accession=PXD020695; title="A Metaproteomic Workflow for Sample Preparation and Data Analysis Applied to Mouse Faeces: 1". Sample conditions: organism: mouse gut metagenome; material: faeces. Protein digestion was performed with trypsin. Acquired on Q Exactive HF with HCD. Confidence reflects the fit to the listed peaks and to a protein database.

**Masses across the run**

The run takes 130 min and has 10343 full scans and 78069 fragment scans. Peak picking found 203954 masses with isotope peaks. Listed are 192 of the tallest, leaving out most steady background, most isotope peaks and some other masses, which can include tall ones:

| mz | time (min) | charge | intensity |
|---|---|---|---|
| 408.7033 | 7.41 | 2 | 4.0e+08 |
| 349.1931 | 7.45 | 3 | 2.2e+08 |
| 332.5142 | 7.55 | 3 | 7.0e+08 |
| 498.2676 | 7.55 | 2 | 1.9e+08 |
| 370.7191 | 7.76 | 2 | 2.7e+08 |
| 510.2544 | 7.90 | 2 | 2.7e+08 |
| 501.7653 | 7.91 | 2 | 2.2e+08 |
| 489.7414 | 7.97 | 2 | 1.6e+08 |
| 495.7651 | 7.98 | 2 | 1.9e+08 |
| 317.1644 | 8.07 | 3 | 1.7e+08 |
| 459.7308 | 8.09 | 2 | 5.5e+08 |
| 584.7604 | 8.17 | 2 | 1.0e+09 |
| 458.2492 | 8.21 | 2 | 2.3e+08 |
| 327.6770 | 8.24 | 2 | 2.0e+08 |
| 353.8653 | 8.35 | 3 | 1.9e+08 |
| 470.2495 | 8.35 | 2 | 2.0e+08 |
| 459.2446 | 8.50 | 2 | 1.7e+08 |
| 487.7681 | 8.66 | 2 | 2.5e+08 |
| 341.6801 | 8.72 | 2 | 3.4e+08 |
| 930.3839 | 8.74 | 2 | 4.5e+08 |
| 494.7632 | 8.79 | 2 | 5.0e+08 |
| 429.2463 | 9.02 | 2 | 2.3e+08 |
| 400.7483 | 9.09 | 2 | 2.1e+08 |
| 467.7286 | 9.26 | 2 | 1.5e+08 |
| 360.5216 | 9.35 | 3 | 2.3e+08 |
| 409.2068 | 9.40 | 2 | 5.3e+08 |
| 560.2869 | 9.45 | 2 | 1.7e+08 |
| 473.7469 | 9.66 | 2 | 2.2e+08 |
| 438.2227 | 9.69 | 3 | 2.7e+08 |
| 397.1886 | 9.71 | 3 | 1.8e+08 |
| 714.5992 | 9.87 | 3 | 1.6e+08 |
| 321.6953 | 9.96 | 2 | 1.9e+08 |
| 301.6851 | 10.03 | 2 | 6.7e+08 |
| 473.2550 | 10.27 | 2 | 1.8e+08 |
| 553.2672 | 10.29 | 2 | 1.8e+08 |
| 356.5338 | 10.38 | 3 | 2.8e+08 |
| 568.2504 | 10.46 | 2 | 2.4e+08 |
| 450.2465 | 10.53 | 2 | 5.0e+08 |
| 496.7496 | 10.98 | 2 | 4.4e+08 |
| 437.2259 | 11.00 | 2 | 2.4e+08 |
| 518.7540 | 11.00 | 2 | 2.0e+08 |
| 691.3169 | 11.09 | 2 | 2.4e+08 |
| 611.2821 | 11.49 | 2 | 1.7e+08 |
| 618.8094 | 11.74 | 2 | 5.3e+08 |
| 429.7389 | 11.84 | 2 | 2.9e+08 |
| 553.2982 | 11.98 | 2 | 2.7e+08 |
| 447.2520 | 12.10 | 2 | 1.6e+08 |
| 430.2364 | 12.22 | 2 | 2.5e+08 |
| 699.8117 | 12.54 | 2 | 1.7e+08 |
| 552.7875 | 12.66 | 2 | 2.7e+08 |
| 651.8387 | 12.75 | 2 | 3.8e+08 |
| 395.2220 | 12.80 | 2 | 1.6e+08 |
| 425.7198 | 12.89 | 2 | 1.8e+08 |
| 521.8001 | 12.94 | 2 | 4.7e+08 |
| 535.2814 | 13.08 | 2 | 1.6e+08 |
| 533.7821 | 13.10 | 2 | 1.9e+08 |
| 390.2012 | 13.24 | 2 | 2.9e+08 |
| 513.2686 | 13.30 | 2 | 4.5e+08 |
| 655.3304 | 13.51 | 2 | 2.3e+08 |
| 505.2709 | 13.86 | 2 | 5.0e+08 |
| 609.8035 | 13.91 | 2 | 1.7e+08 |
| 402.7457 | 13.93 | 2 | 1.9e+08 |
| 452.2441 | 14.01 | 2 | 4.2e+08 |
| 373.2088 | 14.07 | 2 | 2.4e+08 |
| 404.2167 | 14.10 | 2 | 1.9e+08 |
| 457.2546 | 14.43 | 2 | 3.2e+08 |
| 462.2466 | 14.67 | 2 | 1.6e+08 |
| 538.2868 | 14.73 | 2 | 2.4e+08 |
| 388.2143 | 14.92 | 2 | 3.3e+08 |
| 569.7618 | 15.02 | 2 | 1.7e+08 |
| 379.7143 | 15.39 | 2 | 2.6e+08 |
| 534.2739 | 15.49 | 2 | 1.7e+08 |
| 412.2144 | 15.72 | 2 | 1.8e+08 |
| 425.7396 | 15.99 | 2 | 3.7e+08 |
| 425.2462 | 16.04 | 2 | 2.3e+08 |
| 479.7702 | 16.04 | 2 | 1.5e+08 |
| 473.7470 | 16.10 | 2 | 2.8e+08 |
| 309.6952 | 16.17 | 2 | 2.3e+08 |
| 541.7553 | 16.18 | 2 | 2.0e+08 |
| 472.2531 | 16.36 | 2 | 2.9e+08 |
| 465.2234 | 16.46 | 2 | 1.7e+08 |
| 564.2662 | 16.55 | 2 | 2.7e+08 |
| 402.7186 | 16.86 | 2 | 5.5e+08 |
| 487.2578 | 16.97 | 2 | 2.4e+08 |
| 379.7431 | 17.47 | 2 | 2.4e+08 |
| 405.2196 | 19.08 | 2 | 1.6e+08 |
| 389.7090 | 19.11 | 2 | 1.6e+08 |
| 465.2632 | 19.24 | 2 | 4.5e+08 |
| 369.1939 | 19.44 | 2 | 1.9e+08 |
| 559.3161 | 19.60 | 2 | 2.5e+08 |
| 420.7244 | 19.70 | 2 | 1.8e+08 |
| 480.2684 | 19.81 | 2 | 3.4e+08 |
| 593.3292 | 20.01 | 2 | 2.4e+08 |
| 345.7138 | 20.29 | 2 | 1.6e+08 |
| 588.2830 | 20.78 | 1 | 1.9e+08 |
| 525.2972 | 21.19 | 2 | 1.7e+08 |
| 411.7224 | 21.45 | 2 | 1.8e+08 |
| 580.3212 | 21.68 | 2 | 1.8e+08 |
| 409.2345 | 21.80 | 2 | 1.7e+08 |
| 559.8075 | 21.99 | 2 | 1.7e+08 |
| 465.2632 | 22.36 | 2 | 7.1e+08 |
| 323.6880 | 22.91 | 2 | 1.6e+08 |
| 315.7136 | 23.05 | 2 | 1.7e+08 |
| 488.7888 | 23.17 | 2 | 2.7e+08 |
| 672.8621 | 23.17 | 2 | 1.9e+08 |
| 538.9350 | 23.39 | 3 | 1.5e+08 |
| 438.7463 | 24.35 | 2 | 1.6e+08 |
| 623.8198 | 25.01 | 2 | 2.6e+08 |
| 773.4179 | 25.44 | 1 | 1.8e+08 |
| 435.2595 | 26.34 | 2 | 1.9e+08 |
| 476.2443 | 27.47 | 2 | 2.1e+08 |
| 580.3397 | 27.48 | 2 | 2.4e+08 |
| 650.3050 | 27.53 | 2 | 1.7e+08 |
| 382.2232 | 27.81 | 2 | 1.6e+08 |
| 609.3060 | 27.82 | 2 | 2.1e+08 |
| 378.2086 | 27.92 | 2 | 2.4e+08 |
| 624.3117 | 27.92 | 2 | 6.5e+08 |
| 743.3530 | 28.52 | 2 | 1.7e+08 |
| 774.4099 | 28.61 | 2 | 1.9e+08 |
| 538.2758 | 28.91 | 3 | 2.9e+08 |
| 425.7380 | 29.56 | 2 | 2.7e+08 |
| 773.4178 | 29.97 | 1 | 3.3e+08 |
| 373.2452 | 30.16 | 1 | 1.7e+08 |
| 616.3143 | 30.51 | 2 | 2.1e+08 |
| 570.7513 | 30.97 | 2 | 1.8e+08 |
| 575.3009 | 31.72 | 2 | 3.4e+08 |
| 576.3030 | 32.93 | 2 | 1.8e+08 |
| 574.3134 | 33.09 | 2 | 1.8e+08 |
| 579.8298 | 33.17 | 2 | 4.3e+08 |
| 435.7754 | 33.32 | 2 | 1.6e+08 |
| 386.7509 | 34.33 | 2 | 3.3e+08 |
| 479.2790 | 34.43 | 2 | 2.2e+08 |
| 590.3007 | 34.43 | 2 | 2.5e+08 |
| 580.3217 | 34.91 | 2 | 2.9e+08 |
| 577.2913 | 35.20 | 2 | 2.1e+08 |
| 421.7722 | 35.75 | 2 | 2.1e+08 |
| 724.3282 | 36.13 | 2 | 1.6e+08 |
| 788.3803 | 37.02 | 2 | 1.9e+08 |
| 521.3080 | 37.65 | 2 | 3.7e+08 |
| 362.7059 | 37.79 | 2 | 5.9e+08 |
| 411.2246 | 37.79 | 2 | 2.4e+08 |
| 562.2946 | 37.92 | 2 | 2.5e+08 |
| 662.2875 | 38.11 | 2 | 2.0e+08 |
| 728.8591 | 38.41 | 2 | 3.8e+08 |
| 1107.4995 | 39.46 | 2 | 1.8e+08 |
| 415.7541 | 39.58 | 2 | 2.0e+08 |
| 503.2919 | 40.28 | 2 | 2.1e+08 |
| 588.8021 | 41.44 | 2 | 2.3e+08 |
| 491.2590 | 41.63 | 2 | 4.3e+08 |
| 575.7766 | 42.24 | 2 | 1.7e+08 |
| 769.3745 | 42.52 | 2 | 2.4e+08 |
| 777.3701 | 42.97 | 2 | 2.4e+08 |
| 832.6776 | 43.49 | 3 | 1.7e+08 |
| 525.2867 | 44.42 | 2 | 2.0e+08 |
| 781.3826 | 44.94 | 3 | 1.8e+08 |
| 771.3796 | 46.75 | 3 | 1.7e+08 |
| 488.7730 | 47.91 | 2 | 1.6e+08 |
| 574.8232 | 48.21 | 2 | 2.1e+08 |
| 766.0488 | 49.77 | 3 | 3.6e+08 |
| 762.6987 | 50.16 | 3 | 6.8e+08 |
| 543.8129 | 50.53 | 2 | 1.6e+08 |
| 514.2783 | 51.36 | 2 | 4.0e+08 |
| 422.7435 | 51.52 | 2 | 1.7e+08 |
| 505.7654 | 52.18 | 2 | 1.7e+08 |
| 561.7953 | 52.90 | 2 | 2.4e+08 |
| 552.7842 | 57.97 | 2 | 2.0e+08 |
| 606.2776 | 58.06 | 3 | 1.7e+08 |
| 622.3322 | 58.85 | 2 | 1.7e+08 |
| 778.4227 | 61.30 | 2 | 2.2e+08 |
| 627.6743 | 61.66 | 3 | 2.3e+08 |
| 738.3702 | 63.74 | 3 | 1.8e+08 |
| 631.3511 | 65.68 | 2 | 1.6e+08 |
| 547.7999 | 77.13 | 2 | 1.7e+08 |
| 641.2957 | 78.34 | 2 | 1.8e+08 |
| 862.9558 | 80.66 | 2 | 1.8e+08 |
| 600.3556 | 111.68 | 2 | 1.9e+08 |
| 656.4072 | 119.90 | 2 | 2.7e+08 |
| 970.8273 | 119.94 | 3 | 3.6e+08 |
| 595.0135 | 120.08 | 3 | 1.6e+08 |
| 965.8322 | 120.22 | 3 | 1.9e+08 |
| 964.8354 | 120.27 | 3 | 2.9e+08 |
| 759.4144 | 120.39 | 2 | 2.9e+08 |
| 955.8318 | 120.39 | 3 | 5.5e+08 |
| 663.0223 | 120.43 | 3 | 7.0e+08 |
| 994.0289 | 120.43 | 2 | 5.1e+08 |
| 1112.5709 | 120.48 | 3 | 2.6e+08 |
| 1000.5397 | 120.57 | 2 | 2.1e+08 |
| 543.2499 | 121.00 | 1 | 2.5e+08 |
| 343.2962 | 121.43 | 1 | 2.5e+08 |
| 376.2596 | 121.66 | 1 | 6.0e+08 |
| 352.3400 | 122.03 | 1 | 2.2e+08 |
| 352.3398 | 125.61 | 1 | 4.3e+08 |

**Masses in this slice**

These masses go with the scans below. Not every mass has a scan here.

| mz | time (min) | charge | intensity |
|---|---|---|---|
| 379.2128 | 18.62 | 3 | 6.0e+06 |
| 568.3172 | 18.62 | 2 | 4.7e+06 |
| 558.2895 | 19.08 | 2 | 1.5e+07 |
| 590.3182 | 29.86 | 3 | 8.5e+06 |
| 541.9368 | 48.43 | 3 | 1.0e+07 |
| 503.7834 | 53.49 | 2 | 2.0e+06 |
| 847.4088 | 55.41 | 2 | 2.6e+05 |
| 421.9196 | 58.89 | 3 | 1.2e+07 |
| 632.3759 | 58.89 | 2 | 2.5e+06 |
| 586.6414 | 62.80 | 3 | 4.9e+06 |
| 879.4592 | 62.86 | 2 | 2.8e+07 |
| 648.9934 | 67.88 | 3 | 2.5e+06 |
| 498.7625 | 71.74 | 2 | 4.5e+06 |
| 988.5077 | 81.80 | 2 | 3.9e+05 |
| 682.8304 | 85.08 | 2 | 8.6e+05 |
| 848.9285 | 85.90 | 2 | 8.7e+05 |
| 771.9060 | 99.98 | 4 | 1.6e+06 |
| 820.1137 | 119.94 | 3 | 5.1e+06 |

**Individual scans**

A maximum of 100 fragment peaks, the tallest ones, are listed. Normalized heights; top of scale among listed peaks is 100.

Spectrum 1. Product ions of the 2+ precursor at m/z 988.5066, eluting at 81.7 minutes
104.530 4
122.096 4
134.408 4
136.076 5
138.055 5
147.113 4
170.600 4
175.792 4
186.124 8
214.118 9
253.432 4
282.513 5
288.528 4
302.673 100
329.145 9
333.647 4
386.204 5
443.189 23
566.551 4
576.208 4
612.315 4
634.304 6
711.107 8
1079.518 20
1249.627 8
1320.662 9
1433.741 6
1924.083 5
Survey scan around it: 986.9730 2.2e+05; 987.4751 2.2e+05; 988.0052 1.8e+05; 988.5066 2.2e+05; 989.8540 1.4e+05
Annotation: 147.113 [y1]; 186.124 [a2]; 214.118 [b2]; 329.145 [VND internal]; 386.204 [y3-H2O]; 443.189 [b4]; 634.304 [y5]; 1079.518 [y10]; 1249.627 [y12]; 1320.662 [y13]; 1433.741 [y14]
What it could be:
1) NVNDVIAGISGSTLTEEQK selected as M+1 - 90%

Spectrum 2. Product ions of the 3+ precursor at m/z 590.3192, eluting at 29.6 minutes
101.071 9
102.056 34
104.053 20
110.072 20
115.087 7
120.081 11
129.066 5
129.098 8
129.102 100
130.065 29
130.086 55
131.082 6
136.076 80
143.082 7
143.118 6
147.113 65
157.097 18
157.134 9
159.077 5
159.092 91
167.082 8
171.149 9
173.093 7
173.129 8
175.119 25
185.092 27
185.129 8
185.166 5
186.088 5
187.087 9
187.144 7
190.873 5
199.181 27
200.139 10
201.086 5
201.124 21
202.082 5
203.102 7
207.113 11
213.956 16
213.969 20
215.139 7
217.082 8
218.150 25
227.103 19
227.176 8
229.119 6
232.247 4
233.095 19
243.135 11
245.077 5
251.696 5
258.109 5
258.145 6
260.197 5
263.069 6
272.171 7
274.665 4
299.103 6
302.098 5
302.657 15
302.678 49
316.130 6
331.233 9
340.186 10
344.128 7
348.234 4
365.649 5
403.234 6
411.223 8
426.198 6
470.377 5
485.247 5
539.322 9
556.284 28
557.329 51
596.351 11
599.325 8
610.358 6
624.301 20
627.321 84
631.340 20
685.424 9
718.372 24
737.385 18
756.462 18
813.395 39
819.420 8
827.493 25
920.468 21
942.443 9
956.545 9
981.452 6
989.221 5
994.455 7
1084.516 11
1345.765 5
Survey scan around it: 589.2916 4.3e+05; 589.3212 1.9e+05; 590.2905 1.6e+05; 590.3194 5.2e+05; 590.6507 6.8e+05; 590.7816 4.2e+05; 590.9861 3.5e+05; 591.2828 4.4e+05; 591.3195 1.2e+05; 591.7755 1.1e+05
Annotation: 101.071 [imm Q]; 102.056 [imm E]; 129.102 [y1-H2O]; 130.086 [y1-NH3]; 147.113 [y1]; 159.092 [imm W]; 200.139 [y2-H2O]; 201.124 [y2-NH3]; 218.150 [y2]; 331.233 [y3]; 340.186 [PEL internal]; 411.223 [PELA internal]; 485.247 [b4]; 539.322 [y5-H2O]; 556.284 [b5]; 557.329 [y5]; 599.325 [a6]; 627.321 [b6]; 685.424 [y6]; 756.462 [y7]; 813.395 [b7]; 827.493 [y8]; 942.443 [b8]; 956.545 [y9]; 1084.516 [b10]
What it could be:
1) RAEQAAWEAAKPELAK - 75%

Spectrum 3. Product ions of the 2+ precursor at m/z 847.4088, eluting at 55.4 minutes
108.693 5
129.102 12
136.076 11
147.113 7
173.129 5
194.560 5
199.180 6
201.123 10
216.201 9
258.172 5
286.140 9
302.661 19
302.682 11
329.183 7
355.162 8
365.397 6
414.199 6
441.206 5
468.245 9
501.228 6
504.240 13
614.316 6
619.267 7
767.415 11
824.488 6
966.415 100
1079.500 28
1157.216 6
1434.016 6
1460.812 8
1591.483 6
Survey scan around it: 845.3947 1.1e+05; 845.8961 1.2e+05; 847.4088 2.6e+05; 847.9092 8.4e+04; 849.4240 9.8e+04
Annotation: 129.102 [y1-H2O]; 136.076 [imm Y]; 147.113 [y1]; 173.129 [SL-CO internal]; 201.123 [SL internal]; 286.140 [b3]; 329.183 [QSL internal]; 414.199 [b4]; 501.228 [b5]; 504.240 [y5]; 614.316 [b6]; 619.267 [y6]; 966.415 [y9]; 1079.500 [y10]
What it could be:
1) LGDQSLLPYSDGEGNK selected as M+1 - 99%

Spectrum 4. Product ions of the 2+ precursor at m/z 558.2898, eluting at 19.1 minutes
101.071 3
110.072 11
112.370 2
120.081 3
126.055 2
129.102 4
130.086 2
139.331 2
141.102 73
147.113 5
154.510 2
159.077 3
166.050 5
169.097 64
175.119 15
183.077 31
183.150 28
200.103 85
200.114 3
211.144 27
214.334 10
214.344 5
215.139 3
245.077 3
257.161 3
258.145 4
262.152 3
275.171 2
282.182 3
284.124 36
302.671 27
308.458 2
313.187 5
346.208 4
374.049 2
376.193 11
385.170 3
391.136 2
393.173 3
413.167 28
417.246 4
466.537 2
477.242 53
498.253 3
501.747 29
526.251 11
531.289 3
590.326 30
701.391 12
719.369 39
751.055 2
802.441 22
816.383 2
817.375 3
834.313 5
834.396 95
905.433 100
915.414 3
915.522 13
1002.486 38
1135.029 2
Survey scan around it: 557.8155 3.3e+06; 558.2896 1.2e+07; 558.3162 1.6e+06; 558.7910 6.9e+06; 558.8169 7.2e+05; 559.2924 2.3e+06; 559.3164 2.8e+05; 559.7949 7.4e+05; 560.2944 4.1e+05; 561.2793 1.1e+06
Annotation: 141.102 [PA-CO internal]; 169.097 [PA internal]; 175.119 [y1]; 183.150 [a2]; 211.144 [b2]; 215.139 [IT internal]; 245.077 [DE internal]; 262.152 [y2]; 282.182 [b3]; 284.124 [PAD internal]; 376.193 [y3]; 413.167 [PADE internal]; 477.242 [y4]; 498.253 [a5]; 501.747 [y9²⁺]; 526.251 [b5]; 590.326 [y5]; 719.369 [y6]; 816.383 [y7-H2O]; 817.375 [y7-NH3]; 834.396 [y7]; 905.433 [y8]; 1002.486 [y9]
What it could be:
1) IPADEITNSR - 99%

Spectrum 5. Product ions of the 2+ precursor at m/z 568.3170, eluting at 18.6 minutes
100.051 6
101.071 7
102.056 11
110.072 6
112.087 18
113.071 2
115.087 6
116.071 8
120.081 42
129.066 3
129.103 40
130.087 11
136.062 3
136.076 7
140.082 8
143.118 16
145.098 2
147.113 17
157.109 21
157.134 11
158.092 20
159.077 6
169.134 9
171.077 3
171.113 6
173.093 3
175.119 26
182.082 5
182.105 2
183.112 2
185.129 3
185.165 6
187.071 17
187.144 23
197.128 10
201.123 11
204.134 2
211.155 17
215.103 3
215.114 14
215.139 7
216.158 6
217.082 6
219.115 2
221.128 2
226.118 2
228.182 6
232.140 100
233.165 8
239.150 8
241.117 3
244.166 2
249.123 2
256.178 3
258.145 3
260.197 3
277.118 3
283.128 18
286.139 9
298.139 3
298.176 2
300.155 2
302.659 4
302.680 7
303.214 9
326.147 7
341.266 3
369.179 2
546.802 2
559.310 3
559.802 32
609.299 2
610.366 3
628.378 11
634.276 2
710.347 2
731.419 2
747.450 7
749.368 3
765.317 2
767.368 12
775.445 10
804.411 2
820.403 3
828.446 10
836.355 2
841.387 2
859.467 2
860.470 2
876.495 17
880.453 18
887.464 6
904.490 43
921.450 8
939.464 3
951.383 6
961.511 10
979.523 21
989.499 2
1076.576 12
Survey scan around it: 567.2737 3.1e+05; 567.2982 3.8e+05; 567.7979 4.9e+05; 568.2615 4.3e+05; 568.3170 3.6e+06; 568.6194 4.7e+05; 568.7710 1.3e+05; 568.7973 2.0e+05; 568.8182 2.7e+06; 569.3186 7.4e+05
Annotation: 102.056 [imm E]; 112.087 [imm R-NH3]; 120.081 [imm F]; 143.118 [IG-CO internal]; 157.109 [y1-H2O]; 158.092 [y1-NH3]; 159.077 [GT internal]; 171.113 [IG internal]; 175.119 [y1]; 187.071 [EG internal]; 215.114 [y2-NH3]; 221.128 [TF-CO internal]; 228.182 [a2]; 232.140 [y2]; 239.150 [b2-NH3]; 249.123 [TF internal]; 256.178 [b2]; 277.118 [FE internal]; 341.266 [a3]; 559.310 [precursor-H2O²⁺]; 559.802 [precursor-NH3²⁺]; 609.299 [y5]; 610.366 [b6-H2O]; 628.378 [b6]; 710.347 [y6]; 747.450 [a7]; 767.368 [y7]; 775.445 [b7]; 876.495 [a8]; 880.453 [y8]; 887.464 [b8-NH3]; 904.490 [b8]; 961.511 [b9]; 979.523 [y9]
What it could be:
1) RVIGTTFEGR - 99%

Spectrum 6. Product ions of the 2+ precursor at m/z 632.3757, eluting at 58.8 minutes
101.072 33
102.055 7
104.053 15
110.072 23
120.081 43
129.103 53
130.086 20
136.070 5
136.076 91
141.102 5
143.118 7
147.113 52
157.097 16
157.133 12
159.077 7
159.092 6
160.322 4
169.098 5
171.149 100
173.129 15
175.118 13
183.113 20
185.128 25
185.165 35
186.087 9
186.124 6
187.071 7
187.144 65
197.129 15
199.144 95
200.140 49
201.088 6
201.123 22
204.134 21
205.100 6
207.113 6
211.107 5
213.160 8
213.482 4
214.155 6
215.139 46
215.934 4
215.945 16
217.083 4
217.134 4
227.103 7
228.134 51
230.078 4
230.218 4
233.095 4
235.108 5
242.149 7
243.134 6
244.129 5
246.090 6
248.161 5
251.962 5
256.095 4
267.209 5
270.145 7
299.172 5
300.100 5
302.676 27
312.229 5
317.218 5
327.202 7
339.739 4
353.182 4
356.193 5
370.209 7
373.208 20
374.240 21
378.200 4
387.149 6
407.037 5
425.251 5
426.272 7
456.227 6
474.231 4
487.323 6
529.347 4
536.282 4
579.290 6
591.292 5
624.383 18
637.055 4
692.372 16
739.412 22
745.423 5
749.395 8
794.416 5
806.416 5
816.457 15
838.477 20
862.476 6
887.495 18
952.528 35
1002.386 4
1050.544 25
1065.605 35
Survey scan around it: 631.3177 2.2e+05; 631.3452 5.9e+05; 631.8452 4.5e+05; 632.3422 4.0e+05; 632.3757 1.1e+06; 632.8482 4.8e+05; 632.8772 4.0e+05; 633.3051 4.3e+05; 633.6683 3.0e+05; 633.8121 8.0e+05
Annotation: 110.072 [imm H]; 129.103 [y1-H2O]; 130.086 [y1-NH3]; 147.113 [y1]; 171.149 [a2]; 186.124 [y2-H2O]; 199.144 [b2]; 204.134 [y2]; 228.134 [GLG internal]; 312.229 [b3]; 317.218 [y3]; 327.202 [VIN internal]; 370.209 [y7²⁺]; 374.240 [y4]; 426.272 [b4]; 487.323 [y5]; 624.383 [y6]; 739.412 [y7]; 838.477 [y8]; 952.528 [y9]; 1065.605 [y10]
What it could be:
1) VVINVDHLGLGK - 99%

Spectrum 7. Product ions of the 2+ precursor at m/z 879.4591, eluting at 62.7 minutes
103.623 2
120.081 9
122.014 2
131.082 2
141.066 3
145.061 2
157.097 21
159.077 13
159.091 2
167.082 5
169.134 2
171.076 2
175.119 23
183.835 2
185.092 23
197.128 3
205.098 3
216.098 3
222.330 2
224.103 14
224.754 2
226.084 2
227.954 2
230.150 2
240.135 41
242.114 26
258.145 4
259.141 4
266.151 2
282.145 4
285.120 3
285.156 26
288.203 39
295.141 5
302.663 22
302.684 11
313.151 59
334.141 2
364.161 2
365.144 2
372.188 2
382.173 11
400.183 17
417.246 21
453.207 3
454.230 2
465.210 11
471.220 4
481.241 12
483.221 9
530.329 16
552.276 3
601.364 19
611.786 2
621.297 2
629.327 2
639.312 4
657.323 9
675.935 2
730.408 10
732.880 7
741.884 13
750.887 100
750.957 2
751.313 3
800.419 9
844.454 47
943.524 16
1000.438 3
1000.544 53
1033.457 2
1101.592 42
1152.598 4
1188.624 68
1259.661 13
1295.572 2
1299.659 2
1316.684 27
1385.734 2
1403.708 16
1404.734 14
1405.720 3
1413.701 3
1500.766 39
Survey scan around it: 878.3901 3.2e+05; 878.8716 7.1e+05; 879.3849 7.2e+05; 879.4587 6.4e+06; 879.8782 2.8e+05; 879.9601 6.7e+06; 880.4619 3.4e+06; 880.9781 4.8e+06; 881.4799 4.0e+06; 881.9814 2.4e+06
Annotation: 131.082 [a2]; 141.066 [b2-H2O]; 145.061 [SG internal]; 157.097 [GV internal]; 159.077 [b2]; 167.082 [PS-H2O internal]; 169.134 [VP-CO internal]; 175.119 [y1]; 185.092 [PS internal]; 197.128 [VP internal]; 216.098 [SGA internal]; 224.103 [PSG-H2O internal]; 230.150 [a3]; 240.135 [b3-H2O]; 242.114 [PSG internal]; 258.145 [b3]; 288.203 [y2]; 313.151 [PSGA internal]; 372.188 [TGVN internal]; 400.183 [GVNE internal]; 417.246 [y3]; 481.241 [b6-H2O]; 530.329 [y4]; 552.276 [b7-H2O]; 601.364 [y5]; 629.327 [a8]; 639.312 [b8-H2O]; 657.323 [b8]; 730.408 [y6]; 741.884 [y15-H2O²⁺]; 750.887 [y15²⁺]; 800.419 [y16²⁺]; 844.454 [y7]; 943.524 [y8]; 1000.544 [y9]; 1101.592 [y10]; 1188.624 [y11]; 1259.661 [y12]; 1299.659 [y13-NH3]; 1316.684 [y13]; 1403.708 [y14]; 1500.766 [y15]
What it could be:
1) ASVPSGASTGVNEALELR - 99%

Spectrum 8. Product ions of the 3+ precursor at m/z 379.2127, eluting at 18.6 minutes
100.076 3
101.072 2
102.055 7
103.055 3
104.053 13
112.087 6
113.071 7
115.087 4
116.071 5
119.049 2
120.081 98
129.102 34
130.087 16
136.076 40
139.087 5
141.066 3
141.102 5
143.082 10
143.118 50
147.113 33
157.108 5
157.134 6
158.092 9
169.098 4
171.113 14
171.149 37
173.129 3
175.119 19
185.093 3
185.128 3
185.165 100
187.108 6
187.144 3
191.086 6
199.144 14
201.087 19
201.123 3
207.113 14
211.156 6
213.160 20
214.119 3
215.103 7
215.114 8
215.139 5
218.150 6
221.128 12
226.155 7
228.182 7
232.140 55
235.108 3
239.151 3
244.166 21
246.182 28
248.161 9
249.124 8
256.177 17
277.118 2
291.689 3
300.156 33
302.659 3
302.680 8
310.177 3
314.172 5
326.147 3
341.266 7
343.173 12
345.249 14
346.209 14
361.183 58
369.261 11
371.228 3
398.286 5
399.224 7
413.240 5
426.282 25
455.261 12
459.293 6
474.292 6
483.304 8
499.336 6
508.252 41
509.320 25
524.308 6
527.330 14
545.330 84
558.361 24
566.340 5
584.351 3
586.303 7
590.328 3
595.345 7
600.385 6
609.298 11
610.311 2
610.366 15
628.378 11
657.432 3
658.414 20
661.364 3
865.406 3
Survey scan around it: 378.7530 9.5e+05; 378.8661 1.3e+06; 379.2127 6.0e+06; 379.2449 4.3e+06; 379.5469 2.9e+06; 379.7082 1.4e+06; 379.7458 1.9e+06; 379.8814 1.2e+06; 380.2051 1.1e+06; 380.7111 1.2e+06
The same neutral mass as scan 5, at another charge and at about the same time. The peaks in common include scan 5's b2, b6, y1, y2 and y5.
Annotation: 102.055 [imm E]; 112.087 [imm R-NH3]; 120.081 [b2-NH3²⁺]; 157.108 [y1-H2O]; 158.092 [y1-NH3]; 175.119 [y1]; 215.114 [y2-NH3]; 228.182 [a2]; 232.140 [y2]; 239.151 [b2-NH3]; 256.177 [b2]; 341.266 [a3]; 343.173 [y3-H2O]; 361.183 [y3]; 369.261 [b3]; 371.228 [VIGT internal]; 398.286 [a4]; 426.282 [b4]; 499.336 [a5]; 508.252 [y4]; 509.320 [b5-H2O]; 527.330 [b5]; 600.385 [a6]; 609.298 [y5]; 610.366 [b6-H2O]; 628.378 [b6]
What it could be:
1) RVIGTTFEGR - 99%

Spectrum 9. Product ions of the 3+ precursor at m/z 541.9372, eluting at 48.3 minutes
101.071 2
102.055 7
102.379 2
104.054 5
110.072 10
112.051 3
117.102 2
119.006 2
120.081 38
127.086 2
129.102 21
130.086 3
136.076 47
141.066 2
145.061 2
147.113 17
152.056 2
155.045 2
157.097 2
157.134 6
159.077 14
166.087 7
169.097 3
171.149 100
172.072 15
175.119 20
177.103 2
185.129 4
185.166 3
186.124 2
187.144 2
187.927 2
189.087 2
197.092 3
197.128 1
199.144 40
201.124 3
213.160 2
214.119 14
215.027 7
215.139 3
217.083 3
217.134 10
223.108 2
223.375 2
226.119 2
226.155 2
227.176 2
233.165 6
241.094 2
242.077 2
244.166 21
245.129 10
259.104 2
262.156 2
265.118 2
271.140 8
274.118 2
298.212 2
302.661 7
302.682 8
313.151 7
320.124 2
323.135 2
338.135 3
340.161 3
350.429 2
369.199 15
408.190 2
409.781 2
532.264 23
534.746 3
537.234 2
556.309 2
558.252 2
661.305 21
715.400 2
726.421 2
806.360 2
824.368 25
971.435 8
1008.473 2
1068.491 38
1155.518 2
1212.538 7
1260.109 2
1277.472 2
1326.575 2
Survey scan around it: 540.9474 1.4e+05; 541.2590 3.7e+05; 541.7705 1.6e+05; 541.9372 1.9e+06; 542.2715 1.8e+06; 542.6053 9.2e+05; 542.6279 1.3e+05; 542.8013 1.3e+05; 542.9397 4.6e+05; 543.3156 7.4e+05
Annotation: 102.055 [imm E]; 110.072 [imm H]; 120.081 [imm F]; 136.076 [imm Y]; 145.061 [GS internal]; 171.149 [a2]; 172.072 [NG internal]; 175.119 [y1]; 186.124 [VN-CO internal]; 199.144 [b2]; 214.119 [VN internal]; 217.134 [PF-CO internal]; 241.094 [NGS-H2O internal]; 245.129 [PF internal]; 259.104 [NGS internal]; 271.140 [VNG internal]; 298.212 [b3]; 369.199 [y3]; 408.190 [PFY internal]; 532.264 [y4]; 534.746 [y8²⁺]; 537.234 [PFYE internal]; 556.309 [b6]; 661.305 [y5]; 806.360 [y6-H2O]; 824.368 [y6]; 971.435 [y7]; 1068.491 [y8]; 1155.518 [y9]; 1212.538 [y10]; 1326.575 [y11]
What it could be:
1) VVVNGSPFYEYGHR - 99%

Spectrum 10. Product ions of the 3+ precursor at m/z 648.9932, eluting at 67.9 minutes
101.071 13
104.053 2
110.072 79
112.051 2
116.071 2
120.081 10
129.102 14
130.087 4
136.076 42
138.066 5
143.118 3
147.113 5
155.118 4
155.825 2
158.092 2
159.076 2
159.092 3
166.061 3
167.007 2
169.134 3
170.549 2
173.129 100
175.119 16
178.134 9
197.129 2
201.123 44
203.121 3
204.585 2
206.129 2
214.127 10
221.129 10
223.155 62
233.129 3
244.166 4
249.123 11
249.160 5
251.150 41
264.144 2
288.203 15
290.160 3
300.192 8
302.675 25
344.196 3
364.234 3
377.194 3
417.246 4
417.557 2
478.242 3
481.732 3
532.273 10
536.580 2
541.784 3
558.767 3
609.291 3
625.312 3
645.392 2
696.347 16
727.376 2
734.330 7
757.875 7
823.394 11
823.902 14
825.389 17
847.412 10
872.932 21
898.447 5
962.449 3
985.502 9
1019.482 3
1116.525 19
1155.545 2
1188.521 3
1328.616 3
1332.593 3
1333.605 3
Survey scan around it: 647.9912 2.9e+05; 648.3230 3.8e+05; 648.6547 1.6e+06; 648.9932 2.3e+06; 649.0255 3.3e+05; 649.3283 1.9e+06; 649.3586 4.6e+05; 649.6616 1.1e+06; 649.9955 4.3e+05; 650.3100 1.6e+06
Annotation: 104.053 [imm M]; 110.072 [imm H]; 120.081 [imm F]; 158.092 [y1-NH3]; 175.119 [y1]; 223.155 [a2]; 251.150 [b2]; 377.194 [y3]; 478.242 [y4]; 481.732 [y8²⁺]; 558.767 [y10²⁺]; 609.291 [y11²⁺]; 625.312 [y5]; 696.347 [y6]; 727.376 [b6]; 825.389 [y7]; 847.412 [y15²⁺]; 962.449 [y8]; 1019.482 [y9]; 1116.525 [y10]; 1332.593 [y12]; 1333.605 [y12 13C]
What it could be:
1) HITFLDTPGHEAFTAMR selected as M+1 - 99%

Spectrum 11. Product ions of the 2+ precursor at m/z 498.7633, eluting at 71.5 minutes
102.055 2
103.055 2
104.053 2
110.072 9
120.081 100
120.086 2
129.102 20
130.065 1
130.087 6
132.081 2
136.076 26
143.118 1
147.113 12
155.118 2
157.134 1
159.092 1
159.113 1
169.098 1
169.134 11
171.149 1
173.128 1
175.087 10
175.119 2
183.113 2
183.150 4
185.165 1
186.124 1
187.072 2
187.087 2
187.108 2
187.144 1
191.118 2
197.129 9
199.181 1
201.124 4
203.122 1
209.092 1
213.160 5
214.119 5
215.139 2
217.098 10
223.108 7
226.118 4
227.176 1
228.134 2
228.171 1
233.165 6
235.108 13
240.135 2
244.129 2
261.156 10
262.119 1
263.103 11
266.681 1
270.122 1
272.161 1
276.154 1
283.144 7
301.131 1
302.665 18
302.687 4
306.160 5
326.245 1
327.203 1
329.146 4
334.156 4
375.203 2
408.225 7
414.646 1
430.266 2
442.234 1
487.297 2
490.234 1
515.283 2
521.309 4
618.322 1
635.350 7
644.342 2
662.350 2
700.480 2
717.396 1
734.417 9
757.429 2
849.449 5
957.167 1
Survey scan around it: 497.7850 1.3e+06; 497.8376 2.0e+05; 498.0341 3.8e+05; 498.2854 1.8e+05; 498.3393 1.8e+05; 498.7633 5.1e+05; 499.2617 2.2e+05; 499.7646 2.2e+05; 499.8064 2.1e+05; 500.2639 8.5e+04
Annotation: 120.081 [imm F]; 129.102 [y1-H2O]; 130.087 [y1-NH3]; 147.113 [y1]; 186.124 [VN-CO internal]; 214.119 [VN internal]; 228.134 [NL internal]; 235.108 [a2]; 244.129 [y2-NH3]; 261.156 [y2]; 262.119 [FN internal]; 263.103 [b2]; 327.203 [VNL internal]; 329.146 [DVN internal]; 375.203 [NLF internal]; 408.225 [y3]; 521.309 [y4]; 618.322 [y5-NH3]; 635.350 [y5]; 717.396 [y6-NH3]; 734.417 [y6]; 849.449 [y7]
What it could be:
1) FDVNLFNK - 99%

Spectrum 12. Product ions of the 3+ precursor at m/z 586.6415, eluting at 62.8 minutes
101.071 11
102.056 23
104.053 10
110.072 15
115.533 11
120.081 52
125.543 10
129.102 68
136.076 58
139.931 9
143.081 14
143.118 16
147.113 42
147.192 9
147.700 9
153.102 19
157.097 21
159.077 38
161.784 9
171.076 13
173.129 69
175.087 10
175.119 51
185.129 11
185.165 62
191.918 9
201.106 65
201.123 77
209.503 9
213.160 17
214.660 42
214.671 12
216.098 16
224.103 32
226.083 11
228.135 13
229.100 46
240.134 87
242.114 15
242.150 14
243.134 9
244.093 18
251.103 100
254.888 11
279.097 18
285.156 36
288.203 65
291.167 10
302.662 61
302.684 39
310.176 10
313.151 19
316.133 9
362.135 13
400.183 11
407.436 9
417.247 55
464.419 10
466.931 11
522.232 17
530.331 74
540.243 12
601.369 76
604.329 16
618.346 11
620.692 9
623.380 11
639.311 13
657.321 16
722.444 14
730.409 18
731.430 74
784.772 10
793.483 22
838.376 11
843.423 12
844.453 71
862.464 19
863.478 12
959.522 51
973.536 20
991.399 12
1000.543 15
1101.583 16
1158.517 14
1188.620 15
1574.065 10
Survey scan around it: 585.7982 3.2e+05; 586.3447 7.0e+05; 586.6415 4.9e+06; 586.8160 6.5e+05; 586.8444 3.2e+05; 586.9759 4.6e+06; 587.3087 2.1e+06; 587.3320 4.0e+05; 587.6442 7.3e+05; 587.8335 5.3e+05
Same neutral mass as scan 7, at another charge and at about the same time. Shared peaks include that scan's y3, y4, y5, y6, y7, y9, y10 and y11.
Annotation: 102.056 [imm E]; 159.077 [b2]; 175.119 [y1]; 216.098 [SGA internal]; 224.103 [PSG-H2O internal]; 240.134 [b3-H2O]; 242.114 [PSG internal]; 288.203 [y2]; 313.151 [PSGA internal]; 400.183 [GVNE internal]; 417.247 [y3]; 530.331 [y4]; 601.369 [y5]; 639.311 [b8-H2O]; 657.321 [b8]; 730.409 [y6]; 844.453 [y7]; 1000.543 [y9]; 1101.583 [y10]; 1188.620 [y11]
What it could be:
1) ASVPSGASTGVNEALELR - 99%

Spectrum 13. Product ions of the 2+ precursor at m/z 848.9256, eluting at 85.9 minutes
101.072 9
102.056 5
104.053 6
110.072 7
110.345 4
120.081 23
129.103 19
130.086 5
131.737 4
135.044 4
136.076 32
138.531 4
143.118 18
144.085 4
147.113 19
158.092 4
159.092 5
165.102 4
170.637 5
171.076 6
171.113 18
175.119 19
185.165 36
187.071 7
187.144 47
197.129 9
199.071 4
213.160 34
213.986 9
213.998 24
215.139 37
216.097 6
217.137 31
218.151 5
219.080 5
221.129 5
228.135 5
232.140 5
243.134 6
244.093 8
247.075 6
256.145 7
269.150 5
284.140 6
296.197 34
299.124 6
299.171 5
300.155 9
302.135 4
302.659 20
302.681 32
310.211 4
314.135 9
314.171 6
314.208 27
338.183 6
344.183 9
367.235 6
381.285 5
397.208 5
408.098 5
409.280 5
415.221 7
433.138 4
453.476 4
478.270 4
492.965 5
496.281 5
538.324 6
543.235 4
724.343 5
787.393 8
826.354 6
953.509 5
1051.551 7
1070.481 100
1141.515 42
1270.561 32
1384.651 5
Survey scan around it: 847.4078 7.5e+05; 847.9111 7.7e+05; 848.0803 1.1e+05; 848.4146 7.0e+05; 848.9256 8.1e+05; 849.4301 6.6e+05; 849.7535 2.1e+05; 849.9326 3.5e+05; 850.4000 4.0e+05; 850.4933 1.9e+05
Annotation: 102.056 [imm E]; 120.081 [imm F]; 136.076 [imm Y]; 158.092 [y1-NH3]; 175.119 [y1]; 185.165 [a2]; 187.144 [LT-CO internal]; 197.129 [LT-H2O internal]; 213.160 [b2]; 215.139 [LT internal]; 243.134 [IE internal]; 296.197 [b3-H2O]; 314.171 [IEA internal]; 314.208 [b3]; 338.183 [y2]; 344.183 [TIE internal]; 409.280 [b4-H2O]; 415.221 [TIEA internal]; 538.324 [b5-H2O]; 826.354 [y6]; 1070.481 [y8]; 1141.515 [y9]; 1270.561 [y10]
What it could be:
1) VLTIEAPFTEEEYR - 99%

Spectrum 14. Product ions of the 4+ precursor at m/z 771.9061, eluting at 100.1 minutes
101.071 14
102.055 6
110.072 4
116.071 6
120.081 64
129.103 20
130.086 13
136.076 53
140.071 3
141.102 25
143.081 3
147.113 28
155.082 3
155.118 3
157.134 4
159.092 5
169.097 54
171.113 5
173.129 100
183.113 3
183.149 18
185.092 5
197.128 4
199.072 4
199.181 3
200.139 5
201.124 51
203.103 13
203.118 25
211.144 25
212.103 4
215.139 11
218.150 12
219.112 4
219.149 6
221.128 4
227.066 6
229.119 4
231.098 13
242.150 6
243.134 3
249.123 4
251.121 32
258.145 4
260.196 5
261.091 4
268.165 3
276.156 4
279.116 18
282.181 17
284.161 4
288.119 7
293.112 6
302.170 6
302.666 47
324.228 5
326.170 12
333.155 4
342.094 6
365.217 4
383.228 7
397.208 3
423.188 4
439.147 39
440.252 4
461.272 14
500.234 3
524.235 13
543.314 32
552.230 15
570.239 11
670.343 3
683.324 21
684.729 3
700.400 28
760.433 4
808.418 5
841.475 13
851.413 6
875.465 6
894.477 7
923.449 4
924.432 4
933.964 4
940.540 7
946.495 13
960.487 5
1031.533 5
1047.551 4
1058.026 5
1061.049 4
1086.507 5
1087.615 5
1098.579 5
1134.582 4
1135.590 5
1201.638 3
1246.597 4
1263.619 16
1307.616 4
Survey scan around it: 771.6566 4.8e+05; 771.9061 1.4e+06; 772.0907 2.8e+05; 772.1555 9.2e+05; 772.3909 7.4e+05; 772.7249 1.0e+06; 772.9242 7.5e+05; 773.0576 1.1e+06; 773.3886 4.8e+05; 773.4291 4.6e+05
Annotation: 101.071 [imm Q]; 102.055 [a1]; 110.072 [imm H]; 129.103 [y1-H2O]; 130.086 [y1-NH3]; 136.076 [imm Y]; 147.113 [y1]; 227.066 [b2-H2O]; 258.145 [TGV internal]; 260.196 [y2]; 282.181 [LPA internal]; 324.228 [PLL internal]; 326.170 [DPL internal]; 342.094 [b3-H2O]; 383.228 [PAIT internal]; 439.147 [b4-H2O]; 440.252 [PAITG internal]; 552.230 [b5-H2O]; 570.239 [b5]; 683.324 [b6]; 700.400 [y6]; 851.413 [b8]; 894.477 [y8]; 1031.533 [y9]
What it could be:
1) EDDPLLPAITGVYEQQGILHGHPQNTLK selected as M+1 - 85%

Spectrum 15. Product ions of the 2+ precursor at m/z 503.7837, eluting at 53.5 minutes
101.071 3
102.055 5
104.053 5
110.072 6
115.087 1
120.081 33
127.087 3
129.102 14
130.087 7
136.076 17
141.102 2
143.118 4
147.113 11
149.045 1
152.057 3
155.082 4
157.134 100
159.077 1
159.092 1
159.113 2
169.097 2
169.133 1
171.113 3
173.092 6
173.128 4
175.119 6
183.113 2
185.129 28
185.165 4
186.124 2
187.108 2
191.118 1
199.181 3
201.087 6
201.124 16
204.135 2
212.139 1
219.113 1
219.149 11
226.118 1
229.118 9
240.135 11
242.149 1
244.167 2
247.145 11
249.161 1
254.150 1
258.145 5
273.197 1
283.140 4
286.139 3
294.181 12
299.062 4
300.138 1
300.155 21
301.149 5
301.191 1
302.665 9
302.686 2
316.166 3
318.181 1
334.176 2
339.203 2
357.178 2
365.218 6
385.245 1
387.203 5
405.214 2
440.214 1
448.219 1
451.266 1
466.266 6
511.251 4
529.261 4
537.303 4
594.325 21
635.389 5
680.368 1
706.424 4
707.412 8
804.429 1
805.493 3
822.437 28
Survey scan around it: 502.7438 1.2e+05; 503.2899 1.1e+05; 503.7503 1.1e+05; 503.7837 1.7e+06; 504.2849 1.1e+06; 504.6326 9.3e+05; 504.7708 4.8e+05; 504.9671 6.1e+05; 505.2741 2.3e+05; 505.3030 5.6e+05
Annotation: 120.081 [imm F]; 129.102 [y1-H2O]; 130.087 [y1-NH3]; 143.118 [LG-CO internal]; 147.113 [y1]; 155.082 [AT-H2O internal]; 157.134 [a2]; 171.113 [LG internal]; 173.092 [AT internal]; 185.129 [b2]; 191.118 [AF-CO internal]; 201.124 [ID-CO internal]; 219.113 [AF internal]; 229.118 [ID internal]; 242.149 [LGA internal]; 286.139 [DLG internal]; 294.181 [y2]; 300.155 [b3]; 301.149 [GATA internal]; 357.178 [DLGA internal]; 365.218 [y3]; 466.266 [y4]; 537.303 [y5]; 594.325 [y6]; 707.412 [y7]; 804.429 [y8-H2O]; 822.437 [y8]
What it could be:
1) AIDLGATAFK - 99%

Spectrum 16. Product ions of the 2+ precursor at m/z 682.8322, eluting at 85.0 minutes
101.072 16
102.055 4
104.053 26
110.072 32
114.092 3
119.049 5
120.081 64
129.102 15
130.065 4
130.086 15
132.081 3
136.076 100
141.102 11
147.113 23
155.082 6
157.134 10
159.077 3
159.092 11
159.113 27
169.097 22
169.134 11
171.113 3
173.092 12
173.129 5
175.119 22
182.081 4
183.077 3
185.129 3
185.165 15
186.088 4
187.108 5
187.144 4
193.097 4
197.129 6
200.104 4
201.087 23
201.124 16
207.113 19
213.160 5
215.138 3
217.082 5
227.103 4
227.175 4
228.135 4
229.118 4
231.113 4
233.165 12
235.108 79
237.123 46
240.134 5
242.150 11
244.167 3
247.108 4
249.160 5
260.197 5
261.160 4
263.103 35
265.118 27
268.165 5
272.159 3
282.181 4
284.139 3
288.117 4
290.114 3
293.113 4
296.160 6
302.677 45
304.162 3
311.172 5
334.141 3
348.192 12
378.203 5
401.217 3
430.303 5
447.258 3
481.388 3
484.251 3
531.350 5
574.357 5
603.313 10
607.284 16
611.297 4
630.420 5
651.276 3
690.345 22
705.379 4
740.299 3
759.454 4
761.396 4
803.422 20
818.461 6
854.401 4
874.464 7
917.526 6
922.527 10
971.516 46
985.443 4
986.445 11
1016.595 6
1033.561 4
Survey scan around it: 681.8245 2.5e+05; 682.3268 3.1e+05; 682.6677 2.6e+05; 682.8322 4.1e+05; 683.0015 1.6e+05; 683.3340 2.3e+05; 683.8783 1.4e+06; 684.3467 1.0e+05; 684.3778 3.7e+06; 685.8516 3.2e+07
Annotation: 102.055 [imm E]; 104.053 [imm M]; 120.081 [imm F]; 175.119 [y1]; 235.108 [a2]; 263.103 [b2]; 272.159 [ALS internal]; 282.181 [PAL internal]; 304.162 [y2]; 603.313 [y5]; 690.345 [y6]; 803.422 [y7]; 874.464 [y8]; 971.516 [y9]
What it could be:
1) DFMPALSGIEER - 95%

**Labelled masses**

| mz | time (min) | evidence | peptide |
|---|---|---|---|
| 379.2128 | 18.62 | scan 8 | RVIGTTFEGR |
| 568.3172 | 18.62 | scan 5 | RVIGTTFEGR |
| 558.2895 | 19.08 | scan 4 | IPADEITNSR |
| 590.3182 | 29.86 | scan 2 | RAEQAAWEAAKPELAK (uncertain) |
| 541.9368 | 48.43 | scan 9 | VVVNGSPFYEYGHR |
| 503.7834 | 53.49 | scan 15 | AIDLGATAFK |
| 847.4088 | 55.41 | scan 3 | LGDQSLLPYSDGEGNK selected as M+1 |
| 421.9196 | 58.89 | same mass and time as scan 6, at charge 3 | VVINVDHLGLGK |
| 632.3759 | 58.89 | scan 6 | VVINVDHLGLGK |
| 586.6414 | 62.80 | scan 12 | ASVPSGASTGVNEALELR |
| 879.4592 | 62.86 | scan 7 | ASVPSGASTGVNEALELR |
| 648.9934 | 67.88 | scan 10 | HITFLDTPGHEAFTAMR selected as M+1 |
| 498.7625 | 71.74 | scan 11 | FDVNLFNK |
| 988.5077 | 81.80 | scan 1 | NVNDVIAGISGSTLTEEQK selected as M+1 |
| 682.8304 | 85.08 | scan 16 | DFMPALSGIEER |
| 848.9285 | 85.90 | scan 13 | VLTIEAPFTEEEYR |
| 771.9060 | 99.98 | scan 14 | EDDPLLPAITGVYEQQGILHGHPQNTLK selected as M+1 |
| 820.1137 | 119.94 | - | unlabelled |